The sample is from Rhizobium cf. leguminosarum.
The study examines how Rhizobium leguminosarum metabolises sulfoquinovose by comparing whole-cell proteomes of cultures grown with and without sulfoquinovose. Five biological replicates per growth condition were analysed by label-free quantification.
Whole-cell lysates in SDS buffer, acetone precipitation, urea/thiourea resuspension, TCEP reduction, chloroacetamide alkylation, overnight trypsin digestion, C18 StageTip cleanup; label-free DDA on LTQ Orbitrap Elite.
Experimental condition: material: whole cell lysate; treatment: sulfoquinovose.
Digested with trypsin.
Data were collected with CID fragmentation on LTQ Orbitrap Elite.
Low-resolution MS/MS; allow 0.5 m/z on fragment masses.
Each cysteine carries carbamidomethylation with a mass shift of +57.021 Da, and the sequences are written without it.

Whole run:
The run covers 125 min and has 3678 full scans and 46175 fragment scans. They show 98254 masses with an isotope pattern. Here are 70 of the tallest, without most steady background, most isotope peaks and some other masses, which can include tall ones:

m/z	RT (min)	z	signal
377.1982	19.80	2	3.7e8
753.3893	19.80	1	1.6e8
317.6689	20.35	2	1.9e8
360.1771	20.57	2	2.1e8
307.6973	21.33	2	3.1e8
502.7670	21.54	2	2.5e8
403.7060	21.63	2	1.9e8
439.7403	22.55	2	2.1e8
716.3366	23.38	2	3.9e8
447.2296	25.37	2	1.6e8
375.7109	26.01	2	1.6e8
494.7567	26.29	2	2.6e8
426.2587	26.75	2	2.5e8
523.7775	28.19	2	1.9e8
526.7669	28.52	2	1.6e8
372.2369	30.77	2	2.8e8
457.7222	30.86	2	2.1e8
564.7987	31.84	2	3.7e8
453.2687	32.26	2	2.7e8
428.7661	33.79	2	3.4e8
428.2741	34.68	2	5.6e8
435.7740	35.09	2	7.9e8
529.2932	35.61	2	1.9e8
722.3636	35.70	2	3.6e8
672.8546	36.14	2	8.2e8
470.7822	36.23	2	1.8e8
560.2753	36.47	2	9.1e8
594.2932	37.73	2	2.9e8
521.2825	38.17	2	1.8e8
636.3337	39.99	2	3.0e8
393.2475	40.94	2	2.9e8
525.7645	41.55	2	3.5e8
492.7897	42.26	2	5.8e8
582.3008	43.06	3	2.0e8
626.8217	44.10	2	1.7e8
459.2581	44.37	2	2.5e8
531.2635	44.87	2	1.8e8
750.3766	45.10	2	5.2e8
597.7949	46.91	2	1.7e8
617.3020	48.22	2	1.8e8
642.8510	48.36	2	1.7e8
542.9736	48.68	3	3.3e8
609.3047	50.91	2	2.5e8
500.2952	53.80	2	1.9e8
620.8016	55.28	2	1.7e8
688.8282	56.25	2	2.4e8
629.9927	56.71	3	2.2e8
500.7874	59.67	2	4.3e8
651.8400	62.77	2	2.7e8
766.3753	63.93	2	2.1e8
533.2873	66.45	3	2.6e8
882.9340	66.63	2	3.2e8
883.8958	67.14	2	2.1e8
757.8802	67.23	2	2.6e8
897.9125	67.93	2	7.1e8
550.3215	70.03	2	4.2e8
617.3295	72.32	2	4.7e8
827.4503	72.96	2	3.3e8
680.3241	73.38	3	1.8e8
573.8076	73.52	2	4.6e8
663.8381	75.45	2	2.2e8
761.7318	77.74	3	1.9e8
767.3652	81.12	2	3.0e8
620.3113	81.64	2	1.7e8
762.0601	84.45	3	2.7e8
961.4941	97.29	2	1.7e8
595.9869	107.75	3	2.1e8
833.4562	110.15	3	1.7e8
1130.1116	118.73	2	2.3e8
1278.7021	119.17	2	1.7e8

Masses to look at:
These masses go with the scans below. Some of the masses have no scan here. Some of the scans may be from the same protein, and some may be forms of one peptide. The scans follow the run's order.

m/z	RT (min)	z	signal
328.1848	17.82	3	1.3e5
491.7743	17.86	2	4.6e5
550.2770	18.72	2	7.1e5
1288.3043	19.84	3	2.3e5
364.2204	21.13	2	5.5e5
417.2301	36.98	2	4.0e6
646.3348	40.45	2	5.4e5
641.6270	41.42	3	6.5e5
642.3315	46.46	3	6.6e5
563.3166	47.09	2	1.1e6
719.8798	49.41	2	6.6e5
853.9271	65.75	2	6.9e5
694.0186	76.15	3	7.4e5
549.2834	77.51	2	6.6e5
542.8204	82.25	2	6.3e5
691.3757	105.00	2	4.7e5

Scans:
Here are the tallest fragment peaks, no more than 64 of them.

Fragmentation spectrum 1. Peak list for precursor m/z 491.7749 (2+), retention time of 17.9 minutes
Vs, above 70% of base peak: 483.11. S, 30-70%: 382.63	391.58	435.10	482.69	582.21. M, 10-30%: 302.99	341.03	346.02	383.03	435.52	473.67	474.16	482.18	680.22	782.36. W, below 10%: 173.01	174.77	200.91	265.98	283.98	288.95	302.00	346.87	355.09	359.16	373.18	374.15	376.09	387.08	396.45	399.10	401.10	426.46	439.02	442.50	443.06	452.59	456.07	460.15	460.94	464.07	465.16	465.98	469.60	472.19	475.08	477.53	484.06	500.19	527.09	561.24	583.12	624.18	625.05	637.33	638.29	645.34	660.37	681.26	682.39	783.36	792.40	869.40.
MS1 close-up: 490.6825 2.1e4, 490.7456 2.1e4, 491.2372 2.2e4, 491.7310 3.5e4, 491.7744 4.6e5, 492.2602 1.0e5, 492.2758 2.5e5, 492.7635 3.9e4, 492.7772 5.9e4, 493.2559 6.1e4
Best hit: ISTVVHGNR, 99%
From: histidine kinase (HLI17_05020, A0A7Y2W443, Rhizobium laguerreae)
Matched peaks: 173.01 a2 | 283.98 b3-H2O | 302.00 b3 | 341.03 y6²⁺ | 346.02 y3 | 373.18 a4 | 382.63 y7-H2O²⁺ | 391.58 y7²⁺ | 401.10 b4 | 435.10 y8²⁺ | 472.19 a5 | 482.18 b5-H2O | 482.69 p-H2O²⁺ | 483.11 y4 | 484.06 y4+i | 500.19 b5 | 582.21 y5 | 583.12 y5+i | 637.33 b6 | 638.29 b6+i | 681.26 y6 | 682.39 y6+i | 782.36 y7 | 783.36 y7+i | 869.40 y8

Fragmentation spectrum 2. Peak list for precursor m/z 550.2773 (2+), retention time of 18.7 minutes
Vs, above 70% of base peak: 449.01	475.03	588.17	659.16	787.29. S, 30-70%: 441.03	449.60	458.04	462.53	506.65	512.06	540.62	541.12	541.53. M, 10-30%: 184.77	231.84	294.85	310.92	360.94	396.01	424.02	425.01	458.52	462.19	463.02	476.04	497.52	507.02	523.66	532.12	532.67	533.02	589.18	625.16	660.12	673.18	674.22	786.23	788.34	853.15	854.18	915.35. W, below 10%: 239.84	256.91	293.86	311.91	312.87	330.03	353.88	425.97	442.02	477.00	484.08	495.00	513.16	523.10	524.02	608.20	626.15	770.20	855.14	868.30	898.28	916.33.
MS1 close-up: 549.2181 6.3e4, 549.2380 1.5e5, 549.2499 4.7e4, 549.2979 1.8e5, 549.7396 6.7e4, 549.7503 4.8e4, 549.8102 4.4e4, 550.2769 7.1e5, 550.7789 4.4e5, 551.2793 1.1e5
Best hit: SPQQAINEGR, 99%
From: histidine kinase (HLI17_05020, A0A7Y2W443, Rhizobium laguerreae)
Matched peaks: 231.84 y2 | 312.87 b3 | 330.03 y6²⁺ | 360.94 y3 | 424.02 b4-NH3 | 441.03 b4 | 442.02 b4+i | 458.04 y8²⁺ or y4-NH3 | 475.03 y4 | 476.04 y4+i | 484.08 a5 | 495.00 b5-NH3 | 506.65 y9²⁺ | 512.06 b5 | 513.16 b5+i | 541.53 p-H2O²⁺ | 588.17 y5 | 589.18 y5+i | 608.20 b6-NH3 | 625.16 b6 | 626.15 b6+i | 659.16 y6 | 660.12 y6+i | 770.20 y7-NH3 | 787.29 y7 | 788.34 y7+i | 868.30 b8 | 898.28 y8-NH3 | 915.35 y8 | 916.33 y8+i

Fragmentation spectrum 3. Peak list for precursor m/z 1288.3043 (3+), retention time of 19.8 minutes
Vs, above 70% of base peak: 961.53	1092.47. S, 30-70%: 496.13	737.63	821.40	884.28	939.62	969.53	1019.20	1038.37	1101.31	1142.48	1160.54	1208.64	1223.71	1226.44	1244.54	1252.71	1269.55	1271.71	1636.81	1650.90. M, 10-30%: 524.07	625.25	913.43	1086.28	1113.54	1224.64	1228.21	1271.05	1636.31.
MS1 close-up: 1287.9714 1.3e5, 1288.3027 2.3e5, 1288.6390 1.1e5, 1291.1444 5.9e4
Best hit: unassigned

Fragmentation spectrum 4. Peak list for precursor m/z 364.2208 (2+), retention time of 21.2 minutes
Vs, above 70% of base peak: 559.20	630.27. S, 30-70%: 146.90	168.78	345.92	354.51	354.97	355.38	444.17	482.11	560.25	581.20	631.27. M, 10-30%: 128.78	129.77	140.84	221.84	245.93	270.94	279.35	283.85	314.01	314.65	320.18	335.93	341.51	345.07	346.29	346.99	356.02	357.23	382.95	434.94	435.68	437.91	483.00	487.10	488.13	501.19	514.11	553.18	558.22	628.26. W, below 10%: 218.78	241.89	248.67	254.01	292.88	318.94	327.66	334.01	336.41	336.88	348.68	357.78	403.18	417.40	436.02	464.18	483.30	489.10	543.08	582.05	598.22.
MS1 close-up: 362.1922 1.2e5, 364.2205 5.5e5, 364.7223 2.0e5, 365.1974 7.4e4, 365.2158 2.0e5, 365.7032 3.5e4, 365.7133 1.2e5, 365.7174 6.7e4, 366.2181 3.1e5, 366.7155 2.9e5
Best hit: PADVVVK, 99%
From: DUF4159 domain-containing protein (HLI17_18405, A0A7Y2R6F0, Rhizobium laguerreae)
Matched peaks: 140.84 a2 | 146.90 y1 | 245.93 y2 | 345.07 y3 | 355.38 p-H2O²⁺ | 382.95 b4 | 444.17 y4 | 482.11 b5 | 483.00 b5+i | 559.20 y5 | 581.20 b6 | 582.05 b6+i | 630.27 y6 | 631.27 y6+i

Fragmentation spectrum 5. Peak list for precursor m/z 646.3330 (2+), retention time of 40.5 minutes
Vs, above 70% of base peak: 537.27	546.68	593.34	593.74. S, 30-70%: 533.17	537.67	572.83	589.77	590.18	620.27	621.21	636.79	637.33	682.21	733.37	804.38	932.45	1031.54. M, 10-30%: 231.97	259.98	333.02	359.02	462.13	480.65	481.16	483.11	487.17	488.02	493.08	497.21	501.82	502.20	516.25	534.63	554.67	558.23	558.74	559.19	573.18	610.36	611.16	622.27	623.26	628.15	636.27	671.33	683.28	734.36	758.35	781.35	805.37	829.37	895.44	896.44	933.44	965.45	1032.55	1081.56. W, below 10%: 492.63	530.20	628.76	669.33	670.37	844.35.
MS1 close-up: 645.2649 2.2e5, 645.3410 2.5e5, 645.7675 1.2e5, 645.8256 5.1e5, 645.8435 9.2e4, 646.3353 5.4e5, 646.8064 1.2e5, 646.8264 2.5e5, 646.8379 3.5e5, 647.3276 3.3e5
Best hit: IPSVNVPHSAAAE, 95%
From: histidine kinase (HLI17_05020, A0A7Y2W443, Rhizobium laguerreae)
Matched peaks: 537.27 b11²⁺ | 572.83 b12²⁺ | 589.77 y12²⁺ | 610.36 b6 | 637.33 p-H2O²⁺ | 682.21 y7 | 683.28 y7+i | 781.35 y8 | 844.35 b8 | 895.44 y9 | 896.44 y9+i | 1081.56 y11

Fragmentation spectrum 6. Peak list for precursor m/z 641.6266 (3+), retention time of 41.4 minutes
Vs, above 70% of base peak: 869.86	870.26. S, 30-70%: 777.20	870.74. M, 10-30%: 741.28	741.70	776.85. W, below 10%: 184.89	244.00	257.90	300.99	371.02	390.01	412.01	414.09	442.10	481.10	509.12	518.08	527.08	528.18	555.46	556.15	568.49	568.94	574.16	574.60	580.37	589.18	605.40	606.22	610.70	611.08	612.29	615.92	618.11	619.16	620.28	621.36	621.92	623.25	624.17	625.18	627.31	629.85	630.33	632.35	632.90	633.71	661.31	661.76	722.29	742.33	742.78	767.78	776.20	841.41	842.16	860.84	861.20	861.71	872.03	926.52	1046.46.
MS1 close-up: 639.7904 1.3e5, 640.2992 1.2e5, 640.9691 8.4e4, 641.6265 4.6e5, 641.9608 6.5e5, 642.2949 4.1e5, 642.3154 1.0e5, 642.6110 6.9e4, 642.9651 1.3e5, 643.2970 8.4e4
Best hit: ALGEACTPSYDRPDGWK, 99%
From: histidine kinase (HLI17_05020, A0A7Y2W443, Rhizobium laguerreae)
Matched peaks: 580.37 y15³⁺ | 610.70 y10²⁺ | 618.11 y16³⁺ | 741.70 y12²⁺ | 777.20 y13²⁺ | 841.41 y14²⁺ | 860.84 y15-H2O²⁺ | 869.86 y15²⁺

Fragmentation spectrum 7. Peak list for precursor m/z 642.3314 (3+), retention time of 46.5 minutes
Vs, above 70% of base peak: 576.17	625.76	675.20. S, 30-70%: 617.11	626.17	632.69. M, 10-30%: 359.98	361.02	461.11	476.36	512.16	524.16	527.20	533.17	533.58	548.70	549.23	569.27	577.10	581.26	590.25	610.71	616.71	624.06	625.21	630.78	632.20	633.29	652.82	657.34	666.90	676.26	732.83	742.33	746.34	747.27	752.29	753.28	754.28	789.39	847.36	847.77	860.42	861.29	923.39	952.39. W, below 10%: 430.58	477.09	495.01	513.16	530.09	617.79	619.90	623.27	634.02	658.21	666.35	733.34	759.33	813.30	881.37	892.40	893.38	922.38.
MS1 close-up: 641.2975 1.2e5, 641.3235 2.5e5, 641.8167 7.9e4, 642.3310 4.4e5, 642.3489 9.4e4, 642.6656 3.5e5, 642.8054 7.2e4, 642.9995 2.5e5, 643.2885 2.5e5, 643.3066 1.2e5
Best hit: LNTSHAASVALNAVDTQGR, 99%
From: DUF4159 domain-containing protein (HLI17_18405, A0A7Y2R6F0, Rhizobium laguerreae)
Matched peaks: 461.11 y4 | 533.17 b11²⁺ or y16³⁺ | 576.17 y5 | 577.10 y5+i | 590.25 b12²⁺ | 625.76 b13²⁺ | 675.20 y6 | 676.26 y6+i | 732.83 b15²⁺ | 746.34 y7 | 747.27 y7+i | 847.36 b17²⁺ | 860.42 y8 | 861.29 y8+i | 881.37 b9 | 952.39 b10

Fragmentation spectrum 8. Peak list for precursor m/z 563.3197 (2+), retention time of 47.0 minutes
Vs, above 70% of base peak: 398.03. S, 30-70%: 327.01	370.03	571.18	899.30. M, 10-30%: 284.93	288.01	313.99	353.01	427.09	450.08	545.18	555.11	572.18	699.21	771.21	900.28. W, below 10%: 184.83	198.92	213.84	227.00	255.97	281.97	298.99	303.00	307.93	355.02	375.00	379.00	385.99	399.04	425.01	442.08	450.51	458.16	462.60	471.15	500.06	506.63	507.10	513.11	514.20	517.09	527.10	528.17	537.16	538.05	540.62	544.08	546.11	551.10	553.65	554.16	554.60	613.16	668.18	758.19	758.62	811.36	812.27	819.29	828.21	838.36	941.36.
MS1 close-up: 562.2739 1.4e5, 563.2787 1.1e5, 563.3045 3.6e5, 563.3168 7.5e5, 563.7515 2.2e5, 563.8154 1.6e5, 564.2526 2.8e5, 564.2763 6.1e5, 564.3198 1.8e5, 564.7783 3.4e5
Best hit: LAELQPADLR, 90%
From: DUF4159 domain-containing protein (HLI17_18405, A0A7Y2R6F0, Rhizobium laguerreae)
Matched peaks: 288.01 y2 | 313.99 b3 | 427.09 b4 | 471.15 y8²⁺ | 506.63 y9²⁺ | 537.16 b5-H2O | 555.11 b5 | 571.18 y5 | 572.18 y5+i | 699.21 y6 | 812.27 y7 | 838.36 b8 | 941.36 y8

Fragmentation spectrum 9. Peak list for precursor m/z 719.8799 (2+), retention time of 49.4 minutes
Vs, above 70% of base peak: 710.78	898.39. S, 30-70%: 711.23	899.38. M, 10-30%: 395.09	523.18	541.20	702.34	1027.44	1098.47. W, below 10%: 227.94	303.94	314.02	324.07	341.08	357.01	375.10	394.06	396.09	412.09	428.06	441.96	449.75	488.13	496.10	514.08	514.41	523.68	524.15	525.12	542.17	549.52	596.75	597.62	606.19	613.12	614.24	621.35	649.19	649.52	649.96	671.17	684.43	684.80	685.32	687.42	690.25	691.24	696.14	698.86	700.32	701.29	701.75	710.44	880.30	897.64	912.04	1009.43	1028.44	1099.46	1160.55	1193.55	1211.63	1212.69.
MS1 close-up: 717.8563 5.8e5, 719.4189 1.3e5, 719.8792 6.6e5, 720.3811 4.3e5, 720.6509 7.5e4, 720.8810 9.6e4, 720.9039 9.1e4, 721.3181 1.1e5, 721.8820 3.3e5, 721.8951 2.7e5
Best hit: QVLAEPTPDLAER, 99%
From: DUF4159 domain-containing protein (HLI17_18405, A0A7Y2R6F0, Rhizobium laguerreae)
Matched peaks: 227.94 b2 | 324.07 b3-NH3 | 341.08 b3 | 375.10 y3 | 394.06 b4-H2O | 395.09 b4-NH3 | 396.09 b4-NH3+i | 412.09 b4 | 488.13 y4 | 523.18 b5-H2O | 541.20 b5 | 542.17 b5+i | 606.19 y11²⁺ | 621.35 b6-NH3 | 700.32 y6 | 710.78 p-H2O²⁺ | 880.30 y8-H2O | 898.39 y8 | 899.38 y8+i | 1009.43 y9-H2O | 1027.44 y9 | 1028.44 y9+i | 1098.47 y10 | 1099.46 y10+i | 1211.63 y11 | 1212.69 y11+i

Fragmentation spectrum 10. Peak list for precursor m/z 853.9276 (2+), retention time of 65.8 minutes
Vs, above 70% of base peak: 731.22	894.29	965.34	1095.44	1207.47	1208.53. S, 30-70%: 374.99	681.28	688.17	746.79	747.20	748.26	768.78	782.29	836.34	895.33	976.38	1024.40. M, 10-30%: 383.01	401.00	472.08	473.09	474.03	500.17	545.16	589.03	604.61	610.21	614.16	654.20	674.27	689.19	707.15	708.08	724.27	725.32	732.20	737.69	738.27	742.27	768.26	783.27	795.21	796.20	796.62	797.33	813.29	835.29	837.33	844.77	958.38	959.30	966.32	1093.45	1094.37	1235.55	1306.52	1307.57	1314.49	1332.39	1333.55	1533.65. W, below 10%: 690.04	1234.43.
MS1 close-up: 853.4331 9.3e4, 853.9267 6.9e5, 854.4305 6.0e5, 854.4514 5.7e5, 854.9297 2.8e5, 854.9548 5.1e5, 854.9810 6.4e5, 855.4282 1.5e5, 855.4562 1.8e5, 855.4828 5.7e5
Best hit: LTWVNQAYGEAVEAR, 99%
From: histidine kinase (HLI17_05020, A0A7Y2W443, Rhizobium laguerreae)
Matched peaks: 374.99 y3 | 383.01 b3-H2O | 401.00 b3 | 472.08 a4 | 500.17 b4 | 545.16 y5 | 614.16 b5 | 674.27 y6 | 724.27 b6-H2O | 731.22 y7 | 732.20 y7+i | 742.27 b6 | 746.79 y13²⁺ | 795.21 b7-H2O | 796.20 b7-NH3 | 813.29 b7 | 844.77 p-H2O²⁺ | 894.29 y8 | 895.33 y8+i | 958.38 b8-H2O | 959.30 b8-NH3 | 965.34 y9 | 966.32 y9+i | 976.38 b8 | 1093.45 y10 | 1094.37 y10+i | 1207.47 y11 | 1306.52 y12 | 1307.57 y12+i | 1314.49 b12-H2O | 1332.39 b12 | 1333.55 b12+i

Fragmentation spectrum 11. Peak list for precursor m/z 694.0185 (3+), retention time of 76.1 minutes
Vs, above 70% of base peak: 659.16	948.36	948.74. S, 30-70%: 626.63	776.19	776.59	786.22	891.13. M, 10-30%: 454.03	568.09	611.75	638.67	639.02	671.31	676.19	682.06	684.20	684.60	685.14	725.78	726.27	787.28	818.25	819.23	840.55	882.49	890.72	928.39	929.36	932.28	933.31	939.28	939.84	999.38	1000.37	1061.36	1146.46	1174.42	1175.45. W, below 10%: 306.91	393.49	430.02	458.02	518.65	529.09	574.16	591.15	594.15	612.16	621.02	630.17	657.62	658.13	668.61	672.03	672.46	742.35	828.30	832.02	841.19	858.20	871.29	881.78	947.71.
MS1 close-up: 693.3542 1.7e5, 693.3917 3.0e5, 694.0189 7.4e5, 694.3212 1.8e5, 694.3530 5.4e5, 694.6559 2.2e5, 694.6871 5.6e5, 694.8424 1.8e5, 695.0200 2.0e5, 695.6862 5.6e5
Best hit: ALDTQTDLWHLPN[+0.9840]GQTLR, 98%
From: histidine kinase (HLI17_05020, A0A7Y2W443, Rhizobium laguerreae)
Matched peaks: 529.09 b5 | 574.16 y5 | 591.15 b10²⁺ | 611.75 y10²⁺ | 630.17 b6 | 639.02 b11-H2O²⁺ | 668.61 y11²⁺ | 671.31 y6-H2O | 726.27 y12²⁺ | 776.19 y13²⁺ | 786.22 y7 | 787.28 y7+i | 840.55 y14²⁺ or b8-H2O | 891.13 y15²⁺ | 948.36 y16²⁺

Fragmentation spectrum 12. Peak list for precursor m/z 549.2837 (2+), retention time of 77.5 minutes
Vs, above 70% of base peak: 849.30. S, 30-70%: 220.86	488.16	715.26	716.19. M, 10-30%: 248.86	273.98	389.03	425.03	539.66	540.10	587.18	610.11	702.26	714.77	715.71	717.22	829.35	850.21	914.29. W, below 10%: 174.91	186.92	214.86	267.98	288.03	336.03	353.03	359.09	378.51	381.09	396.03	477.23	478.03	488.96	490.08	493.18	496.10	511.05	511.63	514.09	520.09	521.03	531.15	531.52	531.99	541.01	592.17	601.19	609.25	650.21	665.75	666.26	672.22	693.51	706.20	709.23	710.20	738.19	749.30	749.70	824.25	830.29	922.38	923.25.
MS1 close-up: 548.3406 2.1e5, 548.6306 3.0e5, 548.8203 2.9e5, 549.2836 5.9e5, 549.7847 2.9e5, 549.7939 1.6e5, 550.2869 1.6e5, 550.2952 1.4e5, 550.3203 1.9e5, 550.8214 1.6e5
Best hit: TFFDVVDVR, 99%
From: histidine kinase (HLI17_05020, A0A7Y2W443, Rhizobium laguerreae)
Matched peaks: 174.91 y1 | 220.86 a2 | 248.86 b2 | 273.98 y2 | 389.03 y3 | 396.03 b3 | 425.03 y7²⁺ | 488.16 y4 | 488.96 y4+i | 511.05 b4 | 540.10 p-H2O²⁺ | 587.18 y5 | 592.17 b5-H2O | 610.11 b5 | 702.26 y6 | 709.23 b6 | 824.25 b7 | 849.30 y7 | 850.21 y7+i

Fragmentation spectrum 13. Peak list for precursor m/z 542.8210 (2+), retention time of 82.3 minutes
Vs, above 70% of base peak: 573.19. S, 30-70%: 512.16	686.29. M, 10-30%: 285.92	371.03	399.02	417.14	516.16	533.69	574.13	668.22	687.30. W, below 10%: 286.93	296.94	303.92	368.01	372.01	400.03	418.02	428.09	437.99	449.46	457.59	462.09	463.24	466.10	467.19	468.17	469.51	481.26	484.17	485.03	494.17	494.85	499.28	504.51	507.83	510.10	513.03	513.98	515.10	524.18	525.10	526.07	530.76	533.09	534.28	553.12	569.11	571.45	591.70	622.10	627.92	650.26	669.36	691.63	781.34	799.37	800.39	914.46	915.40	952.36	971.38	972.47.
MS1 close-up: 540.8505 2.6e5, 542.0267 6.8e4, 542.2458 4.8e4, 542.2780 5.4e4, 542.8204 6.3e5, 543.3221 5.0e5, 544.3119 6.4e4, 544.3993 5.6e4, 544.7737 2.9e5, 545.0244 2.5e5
Best hit: IGDILGVLER, 50% or IGDIIGVLER, 50%
Leucine and isoleucine cannot be told apart here.
From: Choline-sulfatase (DLJ82_6923, A0A2Z4YXU8, Rhizobium leguminosarum)
Matched peaks (best match): 285.92 b3 | 371.03 a4 | 399.02 b4 | 400.03 b4+i | 417.14 y3 | 418.02 y3+i | 484.17 a5 | 494.17 b5-H2O | 512.16 b5 | 513.03 b5+i | 516.16 y4 | 533.69 p-H2O²⁺ | 569.11 b6 | 573.19 y5 | 574.13 y5+i | 650.26 b7-H2O | 668.22 b7 | 669.36 b7+i | 686.29 y6 | 687.30 y6+i | 799.37 y7 | 800.39 y7+i | 914.46 y8 | 915.40 y8+i | 971.38 y9 | 972.47 y9+i

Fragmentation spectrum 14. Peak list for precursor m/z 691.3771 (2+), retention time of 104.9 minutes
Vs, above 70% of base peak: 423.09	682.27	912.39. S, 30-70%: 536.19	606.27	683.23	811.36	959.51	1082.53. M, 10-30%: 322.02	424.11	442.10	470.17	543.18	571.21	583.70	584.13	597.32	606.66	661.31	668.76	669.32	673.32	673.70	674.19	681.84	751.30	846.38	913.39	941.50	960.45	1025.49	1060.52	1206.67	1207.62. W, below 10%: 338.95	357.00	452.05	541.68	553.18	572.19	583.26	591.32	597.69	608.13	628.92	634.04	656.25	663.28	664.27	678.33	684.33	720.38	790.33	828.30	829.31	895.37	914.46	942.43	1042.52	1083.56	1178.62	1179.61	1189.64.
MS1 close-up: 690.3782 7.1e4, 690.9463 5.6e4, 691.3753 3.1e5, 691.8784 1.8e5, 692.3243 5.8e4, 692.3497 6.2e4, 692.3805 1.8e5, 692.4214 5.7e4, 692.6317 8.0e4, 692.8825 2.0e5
Best hit: GLEGLTQFLTFR, 99%
From: DUF4159 domain-containing protein (HLI17_18405, A0A7Y2R6F0, Rhizobium laguerreae)
Matched peaks: 322.02 y2 | 338.95 b4-H2O | 357.00 b4 | 423.09 y3 | 424.11 y3+i | 442.10 a5 | 452.05 b5-H2O | 470.17 b5 | 536.19 y4 | 541.68 y9²⁺ | 543.18 a6 | 553.18 b6-H2O | 571.21 b6 | 572.19 b6+i | 606.27 y10²⁺ | 682.27 p-H2O²⁺ | 811.36 y6 | 828.30 b8-H2O | 829.31 b8-NH3 | 846.38 b8 | 895.37 y7-NH3 | 912.39 y7 | 913.39 y7+i | 941.50 b9-H2O | 959.51 b9 | 960.45 b9+i | 1025.49 y8 | 1042.52 b10-H2O | 1060.52 b10 | 1082.53 y9 | 1083.56 y9+i | 1189.64 b11-H2O | 1207.62 b11

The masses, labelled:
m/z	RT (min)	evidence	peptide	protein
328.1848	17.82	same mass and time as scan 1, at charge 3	ISTVVHGNR	histidine kinase (A0A7Y2W443)
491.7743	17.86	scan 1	ISTVVHGNR	histidine kinase (A0A7Y2W443)
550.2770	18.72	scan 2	SPQQAINEGR	histidine kinase (A0A7Y2W443)
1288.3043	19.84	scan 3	unknown	-
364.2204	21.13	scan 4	PADVVVK	DUF4159 domain-containing protein (A0A7Y2R6F0)
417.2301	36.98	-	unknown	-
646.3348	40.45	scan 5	IPSVNVPHSAAAE	histidine kinase (A0A7Y2W443)
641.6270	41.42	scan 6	ALGEACTPSYDRPDGWK	histidine kinase (A0A7Y2W443)
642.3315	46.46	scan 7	LNTSHAASVALNAVDTQGR	DUF4159 domain-containing protein (A0A7Y2R6F0)
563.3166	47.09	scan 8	LAELQPADLR	DUF4159 domain-containing protein (A0A7Y2R6F0)
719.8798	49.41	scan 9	QVLAEPTPDLAER	DUF4159 domain-containing protein (A0A7Y2R6F0)
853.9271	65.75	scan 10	LTWVNQAYGEAVEAR	histidine kinase (A0A7Y2W443)
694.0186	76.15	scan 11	ALDTQTDLWHLPN[+0.9840]GQTLR	histidine kinase (A0A7Y2W443)
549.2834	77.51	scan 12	TFFDVVDVR	histidine kinase (A0A7Y2W443)
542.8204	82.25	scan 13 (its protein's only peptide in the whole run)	IGDILGVLER (I or L uncertain)	Choline-sulfatase (A0A2Z4YXU8) (rests on one peptide)
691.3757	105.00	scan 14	GLEGLTQFLTFR	DUF4159 domain-containing protein (A0A7Y2R6F0)

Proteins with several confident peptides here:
- Scans 1, 2, 5, 6, 10, 11 and 12: 7 peptides of histidine kinase (HLI17_05020, A0A7Y2W443, Rhizobium laguerreae). These scans cover residues 274-298, 323-340, 445-462, 543-559 and 849-861 of its 861 residues.
- Scans 4, 7, 8, 9 and 14: 5 peptides of DUF4159 domain-containing protein (HLI17_18405, A0A7Y2R6F0, Rhizobium laguerreae). These scans cover residues 204-213, 242-260, 452-458, 460-472 and 718-729 of its 937 residues.